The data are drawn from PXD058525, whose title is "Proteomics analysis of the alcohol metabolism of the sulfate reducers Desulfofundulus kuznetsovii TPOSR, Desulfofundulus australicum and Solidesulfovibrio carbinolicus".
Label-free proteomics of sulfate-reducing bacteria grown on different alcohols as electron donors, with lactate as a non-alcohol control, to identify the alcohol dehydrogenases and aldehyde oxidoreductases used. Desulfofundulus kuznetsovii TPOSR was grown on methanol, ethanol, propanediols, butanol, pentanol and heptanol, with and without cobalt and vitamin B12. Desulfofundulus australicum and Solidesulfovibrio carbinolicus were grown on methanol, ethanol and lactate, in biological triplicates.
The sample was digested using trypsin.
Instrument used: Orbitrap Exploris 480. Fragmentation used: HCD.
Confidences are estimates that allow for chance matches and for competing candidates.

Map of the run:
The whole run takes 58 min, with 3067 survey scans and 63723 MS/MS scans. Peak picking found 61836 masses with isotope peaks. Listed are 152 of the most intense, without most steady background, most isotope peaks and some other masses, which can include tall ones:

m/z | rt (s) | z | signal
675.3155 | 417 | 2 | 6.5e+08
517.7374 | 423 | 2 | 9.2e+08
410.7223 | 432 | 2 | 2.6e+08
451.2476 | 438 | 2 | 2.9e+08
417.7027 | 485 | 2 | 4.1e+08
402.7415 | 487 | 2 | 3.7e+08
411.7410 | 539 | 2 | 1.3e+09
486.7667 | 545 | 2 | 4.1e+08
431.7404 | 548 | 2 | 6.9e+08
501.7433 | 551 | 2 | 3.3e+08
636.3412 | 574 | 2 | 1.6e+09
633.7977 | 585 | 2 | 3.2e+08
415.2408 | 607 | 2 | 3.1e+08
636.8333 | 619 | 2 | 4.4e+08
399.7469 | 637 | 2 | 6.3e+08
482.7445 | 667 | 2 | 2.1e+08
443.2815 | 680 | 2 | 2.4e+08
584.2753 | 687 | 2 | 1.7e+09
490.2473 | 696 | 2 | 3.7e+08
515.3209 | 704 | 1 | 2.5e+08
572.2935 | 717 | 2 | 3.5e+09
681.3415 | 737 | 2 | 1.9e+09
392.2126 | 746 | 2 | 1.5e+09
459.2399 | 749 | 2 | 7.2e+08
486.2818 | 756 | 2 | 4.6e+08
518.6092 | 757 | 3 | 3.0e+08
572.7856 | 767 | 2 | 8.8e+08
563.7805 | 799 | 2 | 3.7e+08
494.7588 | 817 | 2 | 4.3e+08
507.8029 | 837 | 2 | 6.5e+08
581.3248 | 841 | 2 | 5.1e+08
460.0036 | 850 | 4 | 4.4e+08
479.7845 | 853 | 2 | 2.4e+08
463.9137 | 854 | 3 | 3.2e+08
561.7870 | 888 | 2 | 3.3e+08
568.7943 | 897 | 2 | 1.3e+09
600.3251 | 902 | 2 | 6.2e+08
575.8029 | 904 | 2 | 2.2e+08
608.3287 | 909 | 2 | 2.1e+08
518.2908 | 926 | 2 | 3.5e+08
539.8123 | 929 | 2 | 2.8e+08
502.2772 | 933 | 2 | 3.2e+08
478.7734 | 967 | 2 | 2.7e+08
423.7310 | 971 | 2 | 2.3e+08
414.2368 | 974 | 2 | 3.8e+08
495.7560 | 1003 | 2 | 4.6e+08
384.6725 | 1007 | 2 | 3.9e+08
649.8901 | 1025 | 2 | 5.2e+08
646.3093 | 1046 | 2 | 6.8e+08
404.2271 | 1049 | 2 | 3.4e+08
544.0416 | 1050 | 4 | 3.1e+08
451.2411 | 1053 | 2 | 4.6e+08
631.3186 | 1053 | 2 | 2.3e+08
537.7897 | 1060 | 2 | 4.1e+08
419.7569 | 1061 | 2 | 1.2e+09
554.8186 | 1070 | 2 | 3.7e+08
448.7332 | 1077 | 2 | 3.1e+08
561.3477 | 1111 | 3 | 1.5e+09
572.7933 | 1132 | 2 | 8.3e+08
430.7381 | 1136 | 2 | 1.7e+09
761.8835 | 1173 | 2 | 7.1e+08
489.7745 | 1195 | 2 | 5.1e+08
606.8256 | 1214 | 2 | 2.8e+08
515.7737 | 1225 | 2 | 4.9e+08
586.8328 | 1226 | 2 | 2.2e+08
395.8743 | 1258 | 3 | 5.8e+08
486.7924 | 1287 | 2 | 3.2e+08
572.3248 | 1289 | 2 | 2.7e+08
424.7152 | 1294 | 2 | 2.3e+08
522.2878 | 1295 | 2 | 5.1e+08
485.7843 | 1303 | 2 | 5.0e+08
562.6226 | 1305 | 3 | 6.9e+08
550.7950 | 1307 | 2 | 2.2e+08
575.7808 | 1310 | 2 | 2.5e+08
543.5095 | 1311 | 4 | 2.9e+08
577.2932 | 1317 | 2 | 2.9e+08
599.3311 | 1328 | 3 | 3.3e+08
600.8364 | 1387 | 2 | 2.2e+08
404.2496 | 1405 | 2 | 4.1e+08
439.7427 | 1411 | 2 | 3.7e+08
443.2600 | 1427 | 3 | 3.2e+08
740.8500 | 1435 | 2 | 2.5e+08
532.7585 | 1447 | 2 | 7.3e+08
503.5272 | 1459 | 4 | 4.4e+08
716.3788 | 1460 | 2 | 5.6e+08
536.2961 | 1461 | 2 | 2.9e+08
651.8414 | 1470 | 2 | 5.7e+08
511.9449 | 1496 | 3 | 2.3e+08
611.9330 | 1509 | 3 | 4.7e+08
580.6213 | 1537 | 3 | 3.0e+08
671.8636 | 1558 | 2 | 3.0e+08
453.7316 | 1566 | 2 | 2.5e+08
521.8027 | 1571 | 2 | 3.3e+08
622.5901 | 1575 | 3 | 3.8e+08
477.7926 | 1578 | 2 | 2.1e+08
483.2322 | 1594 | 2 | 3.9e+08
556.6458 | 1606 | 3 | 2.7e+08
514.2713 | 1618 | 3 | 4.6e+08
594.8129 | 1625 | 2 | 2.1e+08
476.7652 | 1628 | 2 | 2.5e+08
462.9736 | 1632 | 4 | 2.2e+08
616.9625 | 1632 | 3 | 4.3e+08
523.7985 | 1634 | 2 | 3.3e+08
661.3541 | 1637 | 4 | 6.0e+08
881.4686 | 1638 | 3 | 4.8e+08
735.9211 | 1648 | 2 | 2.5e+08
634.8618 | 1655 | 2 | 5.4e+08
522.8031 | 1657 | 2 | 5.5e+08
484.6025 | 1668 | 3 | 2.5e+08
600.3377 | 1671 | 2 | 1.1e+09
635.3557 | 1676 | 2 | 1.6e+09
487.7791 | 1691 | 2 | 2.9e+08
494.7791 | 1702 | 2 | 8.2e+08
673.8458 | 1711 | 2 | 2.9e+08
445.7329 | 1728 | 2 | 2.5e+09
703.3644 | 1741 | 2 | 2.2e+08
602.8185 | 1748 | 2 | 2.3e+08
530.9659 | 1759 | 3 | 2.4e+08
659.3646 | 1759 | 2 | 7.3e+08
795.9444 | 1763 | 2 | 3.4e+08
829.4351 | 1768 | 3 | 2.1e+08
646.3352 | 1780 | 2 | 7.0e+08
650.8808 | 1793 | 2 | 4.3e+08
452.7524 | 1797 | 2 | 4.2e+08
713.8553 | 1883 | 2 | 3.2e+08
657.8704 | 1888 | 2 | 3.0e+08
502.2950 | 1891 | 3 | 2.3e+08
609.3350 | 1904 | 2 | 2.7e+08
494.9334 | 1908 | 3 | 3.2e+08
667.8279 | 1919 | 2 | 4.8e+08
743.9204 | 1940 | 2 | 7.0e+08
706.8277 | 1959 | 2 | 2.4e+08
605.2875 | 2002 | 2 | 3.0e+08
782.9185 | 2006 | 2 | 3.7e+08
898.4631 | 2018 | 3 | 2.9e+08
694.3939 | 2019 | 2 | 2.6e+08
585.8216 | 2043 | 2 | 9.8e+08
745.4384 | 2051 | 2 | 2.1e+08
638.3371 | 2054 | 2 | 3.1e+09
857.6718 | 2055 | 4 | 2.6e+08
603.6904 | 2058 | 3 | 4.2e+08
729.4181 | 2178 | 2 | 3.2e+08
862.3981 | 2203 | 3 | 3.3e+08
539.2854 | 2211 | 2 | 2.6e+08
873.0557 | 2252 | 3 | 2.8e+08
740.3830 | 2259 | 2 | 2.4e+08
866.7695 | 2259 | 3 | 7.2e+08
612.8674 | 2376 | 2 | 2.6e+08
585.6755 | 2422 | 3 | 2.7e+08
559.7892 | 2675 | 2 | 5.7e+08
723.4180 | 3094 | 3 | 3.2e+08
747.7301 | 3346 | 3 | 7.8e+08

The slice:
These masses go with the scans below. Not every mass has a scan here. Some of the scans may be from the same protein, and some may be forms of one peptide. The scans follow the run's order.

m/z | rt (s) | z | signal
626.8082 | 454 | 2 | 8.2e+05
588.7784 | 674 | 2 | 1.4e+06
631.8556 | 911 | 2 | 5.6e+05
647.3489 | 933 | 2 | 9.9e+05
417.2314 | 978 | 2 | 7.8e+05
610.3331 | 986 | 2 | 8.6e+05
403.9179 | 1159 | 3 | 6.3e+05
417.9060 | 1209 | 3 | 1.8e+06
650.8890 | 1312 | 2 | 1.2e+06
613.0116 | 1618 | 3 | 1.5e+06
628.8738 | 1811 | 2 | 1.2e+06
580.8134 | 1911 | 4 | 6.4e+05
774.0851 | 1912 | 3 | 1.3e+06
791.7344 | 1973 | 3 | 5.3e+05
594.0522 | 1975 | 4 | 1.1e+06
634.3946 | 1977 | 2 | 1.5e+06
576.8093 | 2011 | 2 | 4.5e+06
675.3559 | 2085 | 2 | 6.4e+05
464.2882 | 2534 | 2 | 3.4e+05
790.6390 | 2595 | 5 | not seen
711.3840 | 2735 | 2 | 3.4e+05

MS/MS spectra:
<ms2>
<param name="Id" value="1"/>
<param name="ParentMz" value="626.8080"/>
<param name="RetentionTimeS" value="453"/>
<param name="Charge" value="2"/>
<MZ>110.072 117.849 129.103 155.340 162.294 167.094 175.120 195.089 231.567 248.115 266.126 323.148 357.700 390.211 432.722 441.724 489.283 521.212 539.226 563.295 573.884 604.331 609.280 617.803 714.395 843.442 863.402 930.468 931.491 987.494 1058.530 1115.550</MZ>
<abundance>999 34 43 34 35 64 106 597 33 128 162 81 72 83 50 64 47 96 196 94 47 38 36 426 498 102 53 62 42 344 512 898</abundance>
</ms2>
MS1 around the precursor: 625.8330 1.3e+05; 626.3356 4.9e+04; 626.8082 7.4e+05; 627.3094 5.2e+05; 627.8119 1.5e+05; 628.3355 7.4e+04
Candidate peptides:
- HGAGSEPQVSQR, firm, 99%
From: Uncharacterized protein (C3Y92_13660, A0A4P6HM16, Solidesulfovibrio carbinolicus)
What each peak is: imm. H 110.072, a2+ 167.094, y1+ 175.120, b2+ 195.089, b3-H2O+ 248.115, b3+ 266.126, b4+ 323.148, y6++ 357.700, y3+ 390.211, y4+ 489.283, b6-H2O+ 521.212, b6+ 539.226, p-H2O++ 617.803, y6+ 714.395, y7+ 843.442, b9+ 863.402, y8+ 930.468, y9+ 987.494, y10+ 1058.530, y11+ 1115.550

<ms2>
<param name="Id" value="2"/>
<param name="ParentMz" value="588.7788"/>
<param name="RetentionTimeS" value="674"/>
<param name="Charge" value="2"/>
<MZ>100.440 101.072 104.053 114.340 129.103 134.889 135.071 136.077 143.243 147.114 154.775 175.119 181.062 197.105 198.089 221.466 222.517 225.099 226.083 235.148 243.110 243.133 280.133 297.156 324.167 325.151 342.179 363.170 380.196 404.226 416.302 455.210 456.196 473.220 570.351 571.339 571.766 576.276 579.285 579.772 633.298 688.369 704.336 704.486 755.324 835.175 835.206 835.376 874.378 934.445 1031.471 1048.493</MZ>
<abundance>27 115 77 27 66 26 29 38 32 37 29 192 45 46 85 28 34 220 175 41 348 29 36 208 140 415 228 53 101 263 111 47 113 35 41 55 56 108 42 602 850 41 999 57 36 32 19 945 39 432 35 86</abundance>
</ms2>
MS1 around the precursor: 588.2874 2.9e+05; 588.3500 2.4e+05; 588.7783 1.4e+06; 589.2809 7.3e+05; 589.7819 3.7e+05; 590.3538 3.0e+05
Candidate peptides:
- QNVMAGGDSAAR, firm, 99%
From: ADP-ribosylglycohydrolase family protein (C3Y92_11310, A0A4P6HM37, Solidesulfovibrio carbinolicus)
What each peak is: a1+ 101.072, imm. M 104.053, y1+ 175.119, b2-H2O+ 225.099, b2-NH3+ 226.083, b2+ 243.110, b3-H2O+ 324.167, b3-NH3+ 325.151, b3+ 342.179, y4+ 404.226, b4-H2O+ 455.210, b4-NH3+ 456.196, b4+ 473.220, y6+ 576.276, p-H2O++ 579.772, y7+ 633.298, y8+ 704.336, b8-H2O+ 755.324, y9+ 835.376, y10+ 934.445, y11-NH3+ 1031.471, y11+ 1048.493

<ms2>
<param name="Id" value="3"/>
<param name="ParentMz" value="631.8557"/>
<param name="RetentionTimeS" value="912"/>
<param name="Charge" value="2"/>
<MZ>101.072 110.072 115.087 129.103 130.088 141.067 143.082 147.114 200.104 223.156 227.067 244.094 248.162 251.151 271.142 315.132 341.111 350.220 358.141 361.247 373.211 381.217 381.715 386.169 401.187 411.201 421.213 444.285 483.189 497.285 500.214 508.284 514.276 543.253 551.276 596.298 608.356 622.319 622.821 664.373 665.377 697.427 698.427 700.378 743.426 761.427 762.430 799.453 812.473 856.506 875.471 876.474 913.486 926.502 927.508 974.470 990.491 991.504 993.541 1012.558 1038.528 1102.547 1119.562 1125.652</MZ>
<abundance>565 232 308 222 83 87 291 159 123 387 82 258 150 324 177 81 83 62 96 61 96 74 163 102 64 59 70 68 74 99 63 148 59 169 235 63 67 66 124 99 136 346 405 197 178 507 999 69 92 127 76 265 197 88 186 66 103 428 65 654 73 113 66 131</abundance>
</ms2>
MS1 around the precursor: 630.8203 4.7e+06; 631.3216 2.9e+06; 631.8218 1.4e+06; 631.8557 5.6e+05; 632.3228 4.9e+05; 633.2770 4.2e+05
Candidate peptides:
- HIVNVGSVGQPR, good, 90%
From: Metallophosphoesterase (C3Y92_02855, A0A4P6HIL5, Solidesulfovibrio carbinolicus)
What each peak is: imm. Q 101.072, imm. H 110.072, a2+ 223.156, b2+ 251.151, b3+ 350.220, y7+ 700.378, y8+ 799.453, y9+ 913.486, y10+ 1012.558, y11+ 1125.652
Probable co-eluting peptide: AAQDNPGVM[Oxidation]LTK, charge 2, m/z 630.82; its peaks: b2+ 143.082, y1+ 147.114, y2+ 248.162, b3+ 271.142, y3+ 361.247, b4+ 386.169, b5+ 500.214, y4+ 508.284, y6+ 664.373, y7+ 761.427, y8+ 875.471, y9+ 990.491

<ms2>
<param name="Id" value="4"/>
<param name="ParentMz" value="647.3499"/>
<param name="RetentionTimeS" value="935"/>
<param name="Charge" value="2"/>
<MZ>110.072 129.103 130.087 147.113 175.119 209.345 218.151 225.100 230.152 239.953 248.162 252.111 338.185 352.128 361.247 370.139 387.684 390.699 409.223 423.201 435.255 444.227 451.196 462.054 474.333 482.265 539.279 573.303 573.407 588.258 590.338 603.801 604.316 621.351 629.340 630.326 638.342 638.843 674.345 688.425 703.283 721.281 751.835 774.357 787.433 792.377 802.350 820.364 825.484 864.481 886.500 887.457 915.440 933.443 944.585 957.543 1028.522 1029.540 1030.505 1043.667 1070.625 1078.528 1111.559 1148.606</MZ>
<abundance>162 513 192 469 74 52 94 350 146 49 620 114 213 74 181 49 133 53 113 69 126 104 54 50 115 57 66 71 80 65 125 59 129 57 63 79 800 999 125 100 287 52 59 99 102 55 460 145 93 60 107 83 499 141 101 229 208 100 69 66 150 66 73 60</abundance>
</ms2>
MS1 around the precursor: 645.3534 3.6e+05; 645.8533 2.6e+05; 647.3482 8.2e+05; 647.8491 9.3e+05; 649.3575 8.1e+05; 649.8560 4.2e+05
Candidate peptides:
- HSEHSLELTLK, speculative, 25%
- HSEHSLELLTK, speculative, 20%
From: Electron transfer flavoprotein small subunit (SAMN02745219_01798, A0A1M6GR35, Desulfofundulus thermosubterraneus), if the peptide is right
What each peak is (top candidate): imm. H 110.072, y1-H2O+ 129.103, y1-NH3+ 130.087, y1+ 147.113, b2+ 225.100, HSL internal 338.185, y3+ 361.247, y4+ 474.333, p-H2O++ 638.342, p-H2O++ isotope 638.843, b7-H2O+ 802.350, b7+ 820.364, b8-H2O+ 915.440, b8+ 933.443

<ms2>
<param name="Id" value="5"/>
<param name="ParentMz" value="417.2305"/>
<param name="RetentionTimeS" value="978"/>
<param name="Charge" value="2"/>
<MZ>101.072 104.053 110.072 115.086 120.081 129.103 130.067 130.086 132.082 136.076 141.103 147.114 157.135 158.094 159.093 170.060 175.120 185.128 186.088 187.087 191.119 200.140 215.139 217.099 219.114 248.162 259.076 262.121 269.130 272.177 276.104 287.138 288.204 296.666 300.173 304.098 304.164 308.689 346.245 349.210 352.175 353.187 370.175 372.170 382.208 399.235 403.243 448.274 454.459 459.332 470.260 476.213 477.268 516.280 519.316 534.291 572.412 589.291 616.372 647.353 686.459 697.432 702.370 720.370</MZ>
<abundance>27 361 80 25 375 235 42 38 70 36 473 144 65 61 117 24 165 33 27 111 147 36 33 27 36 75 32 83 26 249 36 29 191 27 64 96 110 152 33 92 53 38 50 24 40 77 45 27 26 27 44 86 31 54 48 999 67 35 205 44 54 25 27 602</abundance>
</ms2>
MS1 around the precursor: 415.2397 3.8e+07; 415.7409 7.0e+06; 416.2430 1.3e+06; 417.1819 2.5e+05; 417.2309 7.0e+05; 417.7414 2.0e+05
Candidate peptides:
- LWGQTTK, firm, 99%
From: Sensory/regulatory protein RpfC (C3Y92_03795, A0A4P6HH26, Solidesulfovibrio carbinolicus)
What each peak is: imm. Q 101.072, y1-H2O+ 129.103, y1-NH3+ 130.086, y1+ 147.114, imm. W 159.093, y2+ 248.162, a2+ 272.177, GQT internal 287.138, b2+ 300.173, y3+ 349.210, y6-NH3++ 352.175, WGQ internal 372.170, y4+ 477.268, y5-H2O+ 516.280, y5+ 534.291, y6+ 720.370

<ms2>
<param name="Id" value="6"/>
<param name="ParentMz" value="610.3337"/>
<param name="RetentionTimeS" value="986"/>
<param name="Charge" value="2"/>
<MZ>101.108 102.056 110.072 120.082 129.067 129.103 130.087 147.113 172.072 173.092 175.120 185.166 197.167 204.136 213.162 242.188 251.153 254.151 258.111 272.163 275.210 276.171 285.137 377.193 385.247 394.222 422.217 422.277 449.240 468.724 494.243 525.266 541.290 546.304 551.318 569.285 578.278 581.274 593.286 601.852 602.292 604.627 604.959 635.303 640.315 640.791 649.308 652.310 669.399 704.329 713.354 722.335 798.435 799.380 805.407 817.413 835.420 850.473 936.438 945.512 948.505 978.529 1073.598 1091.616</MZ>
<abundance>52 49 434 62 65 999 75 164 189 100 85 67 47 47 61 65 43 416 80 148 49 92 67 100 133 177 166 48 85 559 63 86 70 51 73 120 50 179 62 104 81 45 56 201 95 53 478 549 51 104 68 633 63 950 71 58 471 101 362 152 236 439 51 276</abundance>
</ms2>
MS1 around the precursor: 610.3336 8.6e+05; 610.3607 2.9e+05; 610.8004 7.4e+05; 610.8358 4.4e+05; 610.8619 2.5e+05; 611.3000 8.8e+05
Candidate peptides:
- ATVLISGESGTGK, firm, 99%
From: Sigma-54-dependent Fis family transcriptional regulator (C3Y92_14255, A0A4V0YR25, Solidesulfovibrio carbinolicus)
What each peak is: imm. K 101.108, imm. E 102.056, y1-H2O+ 129.103, y1-NH3+ 130.087, y1+ 147.113, b2+ 173.092, y2+ 204.136, b3-H2O+ 254.151, b3+ 272.163, b4+ 385.247, y5+ 449.240, y6+ 578.278, y7+ 635.303, y8-H2O+ 704.329, y8+ 722.335, y9-H2O+ 817.413, y9+ 835.420, y10+ 948.505
Probable co-eluting peptide: GNLHFASSTMR, charge 2, m/z 610.80; its peaks: b2+ 172.072, y1+ 175.120, b4+ 422.217, y4+ 494.243, b5+ 569.285, y5+ 581.274, y6+ 652.310, y7+ 799.380, y8+ 936.438

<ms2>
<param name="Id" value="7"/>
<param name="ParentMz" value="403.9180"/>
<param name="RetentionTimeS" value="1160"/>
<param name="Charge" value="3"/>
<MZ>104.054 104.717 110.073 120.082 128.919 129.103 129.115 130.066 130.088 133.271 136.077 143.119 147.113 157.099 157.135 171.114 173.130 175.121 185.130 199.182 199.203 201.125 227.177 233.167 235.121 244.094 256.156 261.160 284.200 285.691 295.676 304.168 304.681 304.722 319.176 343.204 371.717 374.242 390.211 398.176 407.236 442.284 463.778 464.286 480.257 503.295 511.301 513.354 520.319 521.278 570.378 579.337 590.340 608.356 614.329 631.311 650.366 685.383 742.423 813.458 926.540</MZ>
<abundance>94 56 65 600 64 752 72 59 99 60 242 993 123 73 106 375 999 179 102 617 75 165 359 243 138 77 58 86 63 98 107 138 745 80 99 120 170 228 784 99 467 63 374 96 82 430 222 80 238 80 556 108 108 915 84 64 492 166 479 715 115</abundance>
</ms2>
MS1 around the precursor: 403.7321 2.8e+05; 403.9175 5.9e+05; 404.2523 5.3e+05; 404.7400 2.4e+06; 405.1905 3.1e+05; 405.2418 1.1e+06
Candidate peptides:
- AVLLAGDGPIRK, firm, 99%
From: Sigma-54-dependent Fis family transcriptional regulator (C3Y92_14255, A0A4V0YR25, Solidesulfovibrio carbinolicus)
What each peak is: y1-H2O+ 129.103, imm. R 129.115, y1-NH3+ 130.088, a2+ 143.119, y1+ 147.113, b2+ 171.114, AGD internal 244.094, b3+ 284.200, y5++ 285.691, y6++ 343.204, y7++ 371.717, y8++ 407.236, y9++ 463.778, y4+ 513.354, y10++ 520.319, y5+ 570.378, y7+ 742.423, y8+ 813.458, y9+ 926.540

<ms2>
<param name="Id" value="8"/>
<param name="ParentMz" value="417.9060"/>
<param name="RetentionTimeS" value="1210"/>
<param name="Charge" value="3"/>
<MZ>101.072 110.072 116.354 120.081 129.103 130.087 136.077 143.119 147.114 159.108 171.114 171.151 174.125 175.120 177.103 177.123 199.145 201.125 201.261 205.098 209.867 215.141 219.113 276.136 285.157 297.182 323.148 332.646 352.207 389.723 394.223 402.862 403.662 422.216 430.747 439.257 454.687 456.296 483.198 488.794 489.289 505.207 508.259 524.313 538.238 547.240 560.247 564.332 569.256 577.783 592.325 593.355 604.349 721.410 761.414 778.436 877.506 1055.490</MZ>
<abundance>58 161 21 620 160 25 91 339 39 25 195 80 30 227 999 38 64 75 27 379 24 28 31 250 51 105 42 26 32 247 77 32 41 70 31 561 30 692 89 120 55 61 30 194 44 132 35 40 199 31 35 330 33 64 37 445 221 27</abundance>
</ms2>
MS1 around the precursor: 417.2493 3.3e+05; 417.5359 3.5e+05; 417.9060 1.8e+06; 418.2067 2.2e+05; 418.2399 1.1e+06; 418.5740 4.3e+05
Candidate peptides:
- GFAVVGQHPAIR, firm, 99%
From: Sigma-54-dependent Fis family transcriptional regulator (C3Y92_14255, A0A4V0YR25, Solidesulfovibrio carbinolicus)
What each peak is: imm. Q 101.072, imm. H 110.072, imm. F 120.081, AV-CO internal 143.119, AV internal 171.114, VV-CO internal 171.151, y1+ 175.120, a2+ 177.103, VV internal 199.145, b2+ 205.098, FA internal 219.113, b3+ 276.136, VGQ internal 285.157, y5++ 297.182, GQH internal 323.148, y7++ 389.723, VGQH internal 422.216, y8-NH3++ 430.747, y8++ 439.257, y4+ 456.296, y9++ 488.794, y10++ 524.313, y5+ 593.355, y6+ 721.410, y7-NH3+ 761.414, y7+ 778.436, y8+ 877.506

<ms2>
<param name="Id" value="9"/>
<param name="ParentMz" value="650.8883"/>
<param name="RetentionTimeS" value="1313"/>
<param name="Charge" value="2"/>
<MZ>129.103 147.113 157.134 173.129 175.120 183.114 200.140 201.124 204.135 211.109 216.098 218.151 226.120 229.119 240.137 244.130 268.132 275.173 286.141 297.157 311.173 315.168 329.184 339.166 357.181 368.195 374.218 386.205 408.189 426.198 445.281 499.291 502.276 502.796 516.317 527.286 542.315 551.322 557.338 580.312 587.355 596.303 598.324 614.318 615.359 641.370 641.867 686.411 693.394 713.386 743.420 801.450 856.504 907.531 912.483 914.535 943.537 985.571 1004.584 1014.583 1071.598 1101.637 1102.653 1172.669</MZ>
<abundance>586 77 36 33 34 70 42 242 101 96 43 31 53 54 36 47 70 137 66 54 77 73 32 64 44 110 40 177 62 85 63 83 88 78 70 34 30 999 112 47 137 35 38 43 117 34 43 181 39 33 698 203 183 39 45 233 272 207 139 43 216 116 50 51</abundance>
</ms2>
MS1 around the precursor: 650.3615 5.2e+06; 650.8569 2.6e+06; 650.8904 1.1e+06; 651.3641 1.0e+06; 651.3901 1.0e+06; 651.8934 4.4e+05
Candidate peptides:
- KAPPTLIFSQAK, firm, 99%
From: Sigma-54-dependent Fis family transcriptional regulator (C3Y92_14255, A0A4V0YR25, Solidesulfovibrio carbinolicus)
What each peak is: y1-H2O+ 129.103, y1+ 147.113, b2-NH3+ 183.114, b2+ 200.140, y2-NH3+ 201.124, y2+ 218.151, y3-NH3+ 329.184, y9++ 502.796, b10++ 542.315, y10++ 551.322, y5+ 580.312, y6+ 693.394, y8+ 907.531, y9+ 1004.584, y10+ 1101.637, y11+ 1172.669
Probable co-eluting peptide: ADKALDVAAGIAGK, charge 2, m/z 650.37; its peaks: y2+ 204.135, y3+ 275.173, b3+ 315.168, b4+ 386.205, y5+ 445.281, b5+ 499.291, y6+ 516.317, y7+ 587.355, b6+ 614.318, b7+ 713.386, y9+ 801.450, b10+ 912.483, y10+ 914.535, y11+ 985.571

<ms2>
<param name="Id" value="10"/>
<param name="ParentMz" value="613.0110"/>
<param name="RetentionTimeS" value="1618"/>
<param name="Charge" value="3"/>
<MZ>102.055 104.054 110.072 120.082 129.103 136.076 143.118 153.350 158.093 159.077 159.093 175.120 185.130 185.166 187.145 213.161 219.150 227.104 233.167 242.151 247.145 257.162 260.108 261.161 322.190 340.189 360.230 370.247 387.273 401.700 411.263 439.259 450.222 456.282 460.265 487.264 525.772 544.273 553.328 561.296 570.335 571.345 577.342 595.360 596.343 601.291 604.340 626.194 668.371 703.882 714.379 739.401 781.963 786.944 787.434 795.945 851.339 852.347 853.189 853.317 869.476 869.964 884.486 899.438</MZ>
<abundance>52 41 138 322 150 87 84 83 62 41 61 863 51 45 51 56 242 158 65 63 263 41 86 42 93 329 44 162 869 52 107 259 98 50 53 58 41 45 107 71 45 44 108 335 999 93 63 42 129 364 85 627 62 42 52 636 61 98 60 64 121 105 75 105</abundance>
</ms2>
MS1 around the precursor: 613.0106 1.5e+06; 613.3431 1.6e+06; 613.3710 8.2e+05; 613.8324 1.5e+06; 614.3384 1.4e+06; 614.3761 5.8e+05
Candidate peptides:
- VFIAAITAHALPGDRER, firm, 99%
From: Sensory/regulatory protein RpfC (C3Y92_03795, A0A4P6HH26, Solidesulfovibrio carbinolicus)
What each peak is: imm. E 102.055, imm. H 110.072, imm. F 120.082, y1-NH3+ 158.093, y1+ 175.120, IA internal 185.130, a2+ 219.150, FI-CO internal 233.167, b2+ 247.145, FI internal 261.161, HAL internal 322.190, b3+ 360.230, y3+ 460.265, y10++ 561.296, y13++ 703.882, y14++ 739.401, y15-H2O++ 786.944, y15-NH3++ 787.434, y15++ 795.945, y16++ 869.476

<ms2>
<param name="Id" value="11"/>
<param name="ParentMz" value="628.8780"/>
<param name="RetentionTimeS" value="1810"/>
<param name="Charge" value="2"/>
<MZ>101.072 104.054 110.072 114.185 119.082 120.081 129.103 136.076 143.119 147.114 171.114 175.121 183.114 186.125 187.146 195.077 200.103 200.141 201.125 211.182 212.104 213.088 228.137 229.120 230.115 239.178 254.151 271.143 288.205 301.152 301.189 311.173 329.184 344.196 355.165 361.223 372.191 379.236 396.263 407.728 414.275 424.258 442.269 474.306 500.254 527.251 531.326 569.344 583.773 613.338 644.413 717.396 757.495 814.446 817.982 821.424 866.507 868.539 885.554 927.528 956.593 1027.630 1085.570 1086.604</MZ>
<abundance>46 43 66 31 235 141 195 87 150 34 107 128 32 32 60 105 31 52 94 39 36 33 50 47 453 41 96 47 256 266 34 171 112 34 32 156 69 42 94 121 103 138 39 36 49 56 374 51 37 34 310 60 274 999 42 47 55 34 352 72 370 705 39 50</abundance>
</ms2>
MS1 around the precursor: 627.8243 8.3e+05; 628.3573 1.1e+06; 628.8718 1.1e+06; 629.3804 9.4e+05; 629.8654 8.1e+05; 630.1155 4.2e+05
Candidate peptides:
- TQAAQLLGISVR, good, 90%
From: Sigma-54-dependent Fis family transcriptional regulator (C3Y92_14255, A0A4V0YR25, Solidesulfovibrio carbinolicus)
What each peak is: imm. Q 101.072, LG-CO internal 143.119, LG internal 171.114, y1+ 175.121, IS-H2O internal 183.114, QA internal 200.103, IS internal 201.125, b2-H2O+ 212.104, b2-NH3+ 213.088, b2+ 230.115, QAA internal 271.143, b3+ 301.152, y3-NH3+ 344.196, b4-NH3+ 355.165, y3+ 361.223, b4+ 372.191, y4+ 474.306, b5+ 500.254, y5+ 531.326, y11-H2O++ 569.344, b6+ 613.338, y6+ 644.413, y7+ 757.495, y8-NH3+ 868.539, y8+ 885.554, y9+ 956.593, y10+ 1027.630

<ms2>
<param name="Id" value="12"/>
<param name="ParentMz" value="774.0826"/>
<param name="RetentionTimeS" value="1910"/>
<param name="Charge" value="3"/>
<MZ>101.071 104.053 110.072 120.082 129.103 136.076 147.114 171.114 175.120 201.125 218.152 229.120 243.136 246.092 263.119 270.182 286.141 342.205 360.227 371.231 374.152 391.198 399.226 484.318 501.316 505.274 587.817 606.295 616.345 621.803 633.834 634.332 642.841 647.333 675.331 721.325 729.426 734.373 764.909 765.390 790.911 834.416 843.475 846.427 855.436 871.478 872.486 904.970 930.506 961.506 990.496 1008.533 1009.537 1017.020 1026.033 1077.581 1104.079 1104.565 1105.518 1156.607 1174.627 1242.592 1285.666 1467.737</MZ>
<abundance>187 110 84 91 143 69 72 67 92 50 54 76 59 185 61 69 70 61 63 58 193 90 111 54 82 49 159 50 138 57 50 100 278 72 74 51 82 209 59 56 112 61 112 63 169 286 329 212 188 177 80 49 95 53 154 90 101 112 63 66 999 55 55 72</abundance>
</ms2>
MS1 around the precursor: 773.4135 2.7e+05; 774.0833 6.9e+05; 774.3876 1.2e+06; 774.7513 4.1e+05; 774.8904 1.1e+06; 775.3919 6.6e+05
Candidate peptides:
- LGVELVELPKHDGVLDMDAAAK, firm, 99%
From: Cysteine desulfurase (C3Y92_16795, A0A4P6HNI3, Solidesulfovibrio carbinolicus)
What each peak is: imm. M 104.053, imm. H 110.072, y1-H2O+ 129.103, y1+ 147.114, b2+ 171.114, y2-NH3+ 201.125, y2+ 218.152, b3+ 270.182, GVE internal 286.141, VEL internal 342.205, y4+ 360.227, a4+ 371.231, b4+ 399.226, y6+ 606.295, y12++ 621.803, PKHDGV internal 634.332, y7+ 721.325, y14++ 734.373, y15++ 790.911, y8+ 834.416, y16-H2O++ 846.427, y16++ 855.436, y17++ 904.970, y18++ 961.506, y10+ 990.496, y19-H2O++ 1017.020, y19++ 1026.033, y21++ 1104.079, y11+ 1105.518, y12+ 1242.592, y14+ 1467.737
Probable co-eluting peptide: MNQPFSNIDAAIAR, charge 2, m/z 774.38; its peaks: y1+ 175.120, b2+ 246.092, b3+ 374.152, y5+ 501.316, y6+ 616.345, y7+ 729.426, y8+ 843.475, y9+ 930.506, y10+ 1077.581, y11+ 1174.627

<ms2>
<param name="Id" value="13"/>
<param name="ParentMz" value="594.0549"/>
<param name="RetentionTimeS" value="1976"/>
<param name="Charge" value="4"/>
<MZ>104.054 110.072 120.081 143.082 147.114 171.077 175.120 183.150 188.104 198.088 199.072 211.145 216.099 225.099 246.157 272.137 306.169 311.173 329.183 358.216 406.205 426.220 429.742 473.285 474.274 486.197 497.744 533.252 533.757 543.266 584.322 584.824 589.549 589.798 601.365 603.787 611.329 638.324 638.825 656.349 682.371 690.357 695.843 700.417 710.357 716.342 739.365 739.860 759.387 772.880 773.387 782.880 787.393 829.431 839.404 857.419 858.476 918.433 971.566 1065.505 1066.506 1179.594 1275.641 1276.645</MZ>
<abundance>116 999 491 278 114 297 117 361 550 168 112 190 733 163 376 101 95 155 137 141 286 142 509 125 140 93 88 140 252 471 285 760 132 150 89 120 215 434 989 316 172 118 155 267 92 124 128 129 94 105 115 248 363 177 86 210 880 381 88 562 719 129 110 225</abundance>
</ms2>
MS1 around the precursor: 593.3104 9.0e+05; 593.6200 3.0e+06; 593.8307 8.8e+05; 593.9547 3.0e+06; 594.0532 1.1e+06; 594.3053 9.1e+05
Candidate peptides:
- HSGIVSFEHPDPAGLFAHLDAR, firm, 99%
From: Cysteine desulfurase (C3Y92_16795, A0A4P6HNI3, Solidesulfovibrio carbinolicus)
What each peak is: imm. H 110.072, imm. F 120.081, y1+ 175.120, b2+ 225.099, y2+ 246.157, y5++ 306.169, y4+ 474.274, b9++ 497.744, y11++ 584.322, p-H2O++++ 589.549, p-NH3++++ 589.798, b11++ 603.787, y5+ 611.329, y6+ 682.371, y13++ 690.357, b7-H2O+ 710.357, b14++ 716.342, b15++ 772.880, b15++ isotope 773.387, y7+ 829.431, b8-H2O+ 839.404, b8+ 857.419
Probable co-eluting peptide: NTSSNPIFMMIHSGSR, charge 3, m/z 593.62; its peaks: b2+ 216.099, y4+ 406.205, y5+ 543.266, y6+ 656.349, y7+ 787.393, y8+ 918.433, y9+ 1065.505, y11+ 1275.641

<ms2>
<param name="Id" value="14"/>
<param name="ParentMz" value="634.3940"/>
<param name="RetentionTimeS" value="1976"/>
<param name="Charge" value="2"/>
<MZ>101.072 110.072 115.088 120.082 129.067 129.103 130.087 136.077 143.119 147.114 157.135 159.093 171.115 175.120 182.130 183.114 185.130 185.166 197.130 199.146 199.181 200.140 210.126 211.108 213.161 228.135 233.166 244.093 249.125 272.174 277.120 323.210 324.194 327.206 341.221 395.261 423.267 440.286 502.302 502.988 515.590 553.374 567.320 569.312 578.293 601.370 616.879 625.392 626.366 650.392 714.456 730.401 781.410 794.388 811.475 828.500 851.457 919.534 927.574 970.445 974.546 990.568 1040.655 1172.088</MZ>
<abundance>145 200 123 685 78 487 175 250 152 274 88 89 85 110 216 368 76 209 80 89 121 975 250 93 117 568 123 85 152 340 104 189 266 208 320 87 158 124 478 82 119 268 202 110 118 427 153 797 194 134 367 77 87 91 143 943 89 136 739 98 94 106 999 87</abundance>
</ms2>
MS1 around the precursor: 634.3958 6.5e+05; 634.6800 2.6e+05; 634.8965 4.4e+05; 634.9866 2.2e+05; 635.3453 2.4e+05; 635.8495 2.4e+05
Candidate peptides:
- QVLVNLVGNAIK, firm, 99%
From: Sensory/regulatory protein RpfC (C3Y92_03795, A0A4P6HH26, Solidesulfovibrio carbinolicus)
What each peak is: a1+ 101.072, y1-H2O+ 129.103, y1-NH3+ 130.087, y1+ 147.114, AI-CO internal 157.135, AI internal 185.130, VL-CO internal 185.166, a2+ 200.140, b2-H2O+ 210.126, b2-NH3+ 211.108, VL internal 213.161, b2+ 228.135, b3-H2O+ 323.210, b3-NH3+ 324.194, LVN internal 327.206, b3+ 341.221, b4-NH3+ 423.267, b4+ 440.286, y5+ 502.302, y6+ 601.370, p-H2O++ 625.392, b6-NH3+ 650.392, y7+ 714.456, y8-NH3+ 811.475, y8+ 828.500, b9-H2O+ 919.534, y9+ 927.574, y10+ 1040.655

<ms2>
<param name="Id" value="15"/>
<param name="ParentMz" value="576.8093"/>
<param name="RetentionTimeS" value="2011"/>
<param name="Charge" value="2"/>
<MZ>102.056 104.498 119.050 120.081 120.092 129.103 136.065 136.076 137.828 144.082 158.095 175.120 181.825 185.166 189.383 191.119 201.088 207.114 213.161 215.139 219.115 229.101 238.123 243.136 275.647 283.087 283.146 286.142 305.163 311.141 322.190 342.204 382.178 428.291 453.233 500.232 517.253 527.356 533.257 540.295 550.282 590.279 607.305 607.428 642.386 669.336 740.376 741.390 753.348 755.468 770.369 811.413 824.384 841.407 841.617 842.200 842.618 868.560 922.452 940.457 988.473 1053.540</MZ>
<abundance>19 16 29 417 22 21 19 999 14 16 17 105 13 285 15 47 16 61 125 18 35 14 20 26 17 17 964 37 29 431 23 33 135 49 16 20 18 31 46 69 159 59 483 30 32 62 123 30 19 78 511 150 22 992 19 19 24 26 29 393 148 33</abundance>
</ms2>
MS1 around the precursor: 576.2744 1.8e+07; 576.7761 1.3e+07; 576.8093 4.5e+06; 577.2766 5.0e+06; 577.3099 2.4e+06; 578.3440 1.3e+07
Candidate peptides:
- VIEAAEFFAR, good, 95%
From: ADP-ribosylglycohydrolase family protein (C3Y92_11310, A0A4P6HM37, Solidesulfovibrio carbinolicus)
What each peak is: imm. E 102.056, imm. F 120.081, y1-NH3+ 158.095, y1+ 175.120, a2+ 185.166, b2+ 213.161, b3+ 342.204, y4+ 540.295, y5+ 669.336, y6+ 740.376, y7+ 811.413, y8-H2O+ 922.452, y8+ 940.457, y9+ 1053.540
Probable co-eluting peptide: GDIILDVPLAK, charge 2, m/z 577.35; its peaks: b3+ 286.142, y4+ 428.291, y5+ 527.356, y6+ 642.386, y7+ 755.468, y8+ 868.560

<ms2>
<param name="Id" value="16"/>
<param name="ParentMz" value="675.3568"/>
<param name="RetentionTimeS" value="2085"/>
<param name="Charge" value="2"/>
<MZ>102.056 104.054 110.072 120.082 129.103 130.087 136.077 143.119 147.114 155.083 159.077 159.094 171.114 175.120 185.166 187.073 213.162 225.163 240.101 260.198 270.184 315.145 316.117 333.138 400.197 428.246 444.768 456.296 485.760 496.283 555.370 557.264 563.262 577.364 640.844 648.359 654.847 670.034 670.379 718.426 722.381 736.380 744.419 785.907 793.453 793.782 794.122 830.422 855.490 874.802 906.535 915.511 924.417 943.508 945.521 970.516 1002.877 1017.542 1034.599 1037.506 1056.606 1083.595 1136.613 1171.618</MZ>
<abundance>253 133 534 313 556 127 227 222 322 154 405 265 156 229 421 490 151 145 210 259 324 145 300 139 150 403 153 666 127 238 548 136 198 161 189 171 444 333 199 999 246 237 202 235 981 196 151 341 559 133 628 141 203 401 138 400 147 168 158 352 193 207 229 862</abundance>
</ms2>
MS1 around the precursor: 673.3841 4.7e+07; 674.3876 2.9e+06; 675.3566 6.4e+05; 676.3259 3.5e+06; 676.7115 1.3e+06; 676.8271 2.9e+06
Candidate peptides:
- DAEQLSEAFVLK, firm, 99%
From: Cysteine desulfurase (C3Y92_16795, A0A4P6HNI3, Solidesulfovibrio carbinolicus)
What each peak is: imm. E 102.056, imm. F 120.082, y1-H2O+ 129.103, y1-NH3+ 130.087, y1+ 147.114, a2+ 159.077, b2+ 187.073, y2+ 260.198, b3+ 316.117, y8-H2O++ 444.768, b5+ 557.264, y7+ 793.453, y8+ 906.535, y9+ 1034.599
Probable co-eluting peptide: RQDYLPGLLDHYVPIAR, charge 3, m/z 676.04; its peaks: y1+ 175.120, b3+ 400.197, y4+ 456.296, y5+ 555.370, b4+ 563.262, b7+ 830.422, y7+ 855.490, b8+ 943.508, y8+ 970.516, b10+ 1171.618

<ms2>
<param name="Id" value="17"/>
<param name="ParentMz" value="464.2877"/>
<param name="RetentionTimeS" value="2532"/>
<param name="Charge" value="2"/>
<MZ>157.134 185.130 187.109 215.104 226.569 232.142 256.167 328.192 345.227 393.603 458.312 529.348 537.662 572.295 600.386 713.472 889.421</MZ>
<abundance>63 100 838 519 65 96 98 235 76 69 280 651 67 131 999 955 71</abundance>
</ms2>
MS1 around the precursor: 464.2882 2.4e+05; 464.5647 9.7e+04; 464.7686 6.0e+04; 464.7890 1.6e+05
Candidate peptides:
- DVLAALLGR, firm, 99%
From: Sensory/regulatory protein RpfC (C3Y92_03795, A0A4P6HH26, Solidesulfovibrio carbinolicus)
What each peak is: LA-CO internal 157.134, LA internal 185.130, a2+ 187.109, b2+ 215.104, y2+ 232.142, LAA internal 256.167, b3+ 328.192, y3+ 345.227, y4+ 458.312, y5+ 529.348, y6+ 600.386, y7+ 713.472

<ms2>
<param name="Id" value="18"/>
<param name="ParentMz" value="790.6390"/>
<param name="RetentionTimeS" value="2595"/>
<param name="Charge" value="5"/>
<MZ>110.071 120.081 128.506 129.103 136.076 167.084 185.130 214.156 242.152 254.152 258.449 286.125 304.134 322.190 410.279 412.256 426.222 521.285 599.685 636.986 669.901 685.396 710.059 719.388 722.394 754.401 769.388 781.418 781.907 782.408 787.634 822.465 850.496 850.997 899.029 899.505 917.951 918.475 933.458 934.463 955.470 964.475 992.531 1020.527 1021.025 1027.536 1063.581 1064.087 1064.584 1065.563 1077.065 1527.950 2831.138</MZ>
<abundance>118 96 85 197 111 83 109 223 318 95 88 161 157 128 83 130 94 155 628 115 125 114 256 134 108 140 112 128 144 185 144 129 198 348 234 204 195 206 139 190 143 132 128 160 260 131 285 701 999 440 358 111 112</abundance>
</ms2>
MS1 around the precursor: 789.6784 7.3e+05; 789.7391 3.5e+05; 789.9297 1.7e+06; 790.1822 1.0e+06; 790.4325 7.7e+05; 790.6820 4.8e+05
Candidate peptides: unknown

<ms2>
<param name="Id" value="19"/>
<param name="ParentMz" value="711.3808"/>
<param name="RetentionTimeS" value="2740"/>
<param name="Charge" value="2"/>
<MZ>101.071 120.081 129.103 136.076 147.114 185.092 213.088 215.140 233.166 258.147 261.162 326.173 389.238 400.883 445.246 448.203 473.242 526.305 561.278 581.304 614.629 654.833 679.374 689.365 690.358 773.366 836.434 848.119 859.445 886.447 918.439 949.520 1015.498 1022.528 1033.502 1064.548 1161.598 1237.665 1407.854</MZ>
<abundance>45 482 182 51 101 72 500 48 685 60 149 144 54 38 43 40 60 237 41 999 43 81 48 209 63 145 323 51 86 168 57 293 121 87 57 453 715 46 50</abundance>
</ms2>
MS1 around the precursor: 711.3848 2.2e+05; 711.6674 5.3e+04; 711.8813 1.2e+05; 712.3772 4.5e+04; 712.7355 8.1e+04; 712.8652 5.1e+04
Candidate peptides:
- IFPVADDAGVVYR, tentative, 45%
From: Sensory/regulatory protein RpfC (C3Y92_03795, A0A4P6HH26, Solidesulfovibrio carbinolicus), if the peptide is right
What each peak is: imm. F 120.081, imm. Y 136.076, a2+ 233.166, b2+ 261.162, y11++ 581.304, y12++ 654.833, b9+ 886.447, y10+ 1064.548, y11+ 1161.598

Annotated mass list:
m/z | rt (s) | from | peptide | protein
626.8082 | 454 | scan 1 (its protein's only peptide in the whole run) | HGAGSEPQVSQR | Uncharacterized protein (A0A4P6HM16) (rests on one peptide)
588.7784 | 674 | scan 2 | QNVMAGGDSAAR | ADP-ribosylglycohydrolase family protein (A0A4P6HM37)
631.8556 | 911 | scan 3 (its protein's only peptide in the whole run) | HIVNVGSVGQPR | Metallophosphoesterase (A0A4P6HIL5) (rests on one peptide)
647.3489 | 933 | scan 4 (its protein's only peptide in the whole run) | HSEHSLELTLK (only a guess) | Electron transfer flavoprotein small subunit (A0A1M6GR35), if the peptide is right (rests on one peptide)
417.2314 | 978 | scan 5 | LWGQTTK | Sensory/regulatory protein RpfC (A0A4P6HH26)
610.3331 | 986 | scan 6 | ATVLISGESGTGK | Sigma-54-dependent Fis family transcriptional regulator (A0A4V0YR25)
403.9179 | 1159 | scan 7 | AVLLAGDGPIRK | Sigma-54-dependent Fis family transcriptional regulator (A0A4V0YR25)
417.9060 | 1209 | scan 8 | GFAVVGQHPAIR | Sigma-54-dependent Fis family transcriptional regulator (A0A4V0YR25)
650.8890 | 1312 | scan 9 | KAPPTLIFSQAK | Sigma-54-dependent Fis family transcriptional regulator (A0A4V0YR25)
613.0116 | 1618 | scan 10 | VFIAAITAHALPGDRER | Sensory/regulatory protein RpfC (A0A4P6HH26)
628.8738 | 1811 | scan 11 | TQAAQLLGISVR | Sigma-54-dependent Fis family transcriptional regulator (A0A4V0YR25)
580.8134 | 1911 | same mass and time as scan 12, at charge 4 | LGVELVELPKHDGVLDMDAAAK | Cysteine desulfurase (A0A4P6HNI3)
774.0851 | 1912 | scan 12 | LGVELVELPKHDGVLDMDAAAK | Cysteine desulfurase (A0A4P6HNI3)
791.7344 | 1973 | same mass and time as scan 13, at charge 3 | HSGIVSFEHPDPAGLFAHLDAR | Cysteine desulfurase (A0A4P6HNI3)
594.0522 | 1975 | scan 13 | HSGIVSFEHPDPAGLFAHLDAR | Cysteine desulfurase (A0A4P6HNI3)
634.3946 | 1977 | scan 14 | QVLVNLVGNAIK | Sensory/regulatory protein RpfC (A0A4P6HH26)
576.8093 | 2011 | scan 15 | VIEAAEFFAR | ADP-ribosylglycohydrolase family protein (A0A4P6HM37)
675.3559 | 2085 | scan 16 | DAEQLSEAFVLK | Cysteine desulfurase (A0A4P6HNI3)
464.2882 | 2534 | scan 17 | DVLAALLGR | Sensory/regulatory protein RpfC (A0A4P6HH26)
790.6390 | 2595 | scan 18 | unlabelled | -
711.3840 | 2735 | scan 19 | IFPVADDAGVVYR (only a guess) | Sensory/regulatory protein RpfC (A0A4P6HH26), if the peptide is right

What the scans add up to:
- Scans 2 and 15: 2 peptides of ADP-ribosylglycohydrolase family protein (C3Y92_11310, A0A4P6HM37, Solidesulfovibrio carbinolicus). These scans cover residues 162-171 and 251-262 of its 304 residues.
- Scans 5, 10, 14 and 17: 4 peptides of Sensory/regulatory protein RpfC (C3Y92_03795, A0A4P6HH26, Solidesulfovibrio carbinolicus). These scans cover residues 304-310, 568-579, 738-746 and 801-817 of its 855 residues. Scan 19 may belong here too.
- Scans 6, 7, 8, 9 and 11: 5 peptides of Sigma-54-dependent Fis family transcriptional regulator (C3Y92_14255, A0A4V0YR25, Solidesulfovibrio carbinolicus). These scans cover residues 44-55, 149-160, 174-186, 379-390 and 473-484 of its 501 residues.
- Scans 12, 13 and 16: 3 peptides of Cysteine desulfurase (C3Y92_16795, A0A4P6HNI3, Solidesulfovibrio carbinolicus). These scans cover residues 123-144, 243-254 and 319-340 of its 377 residues.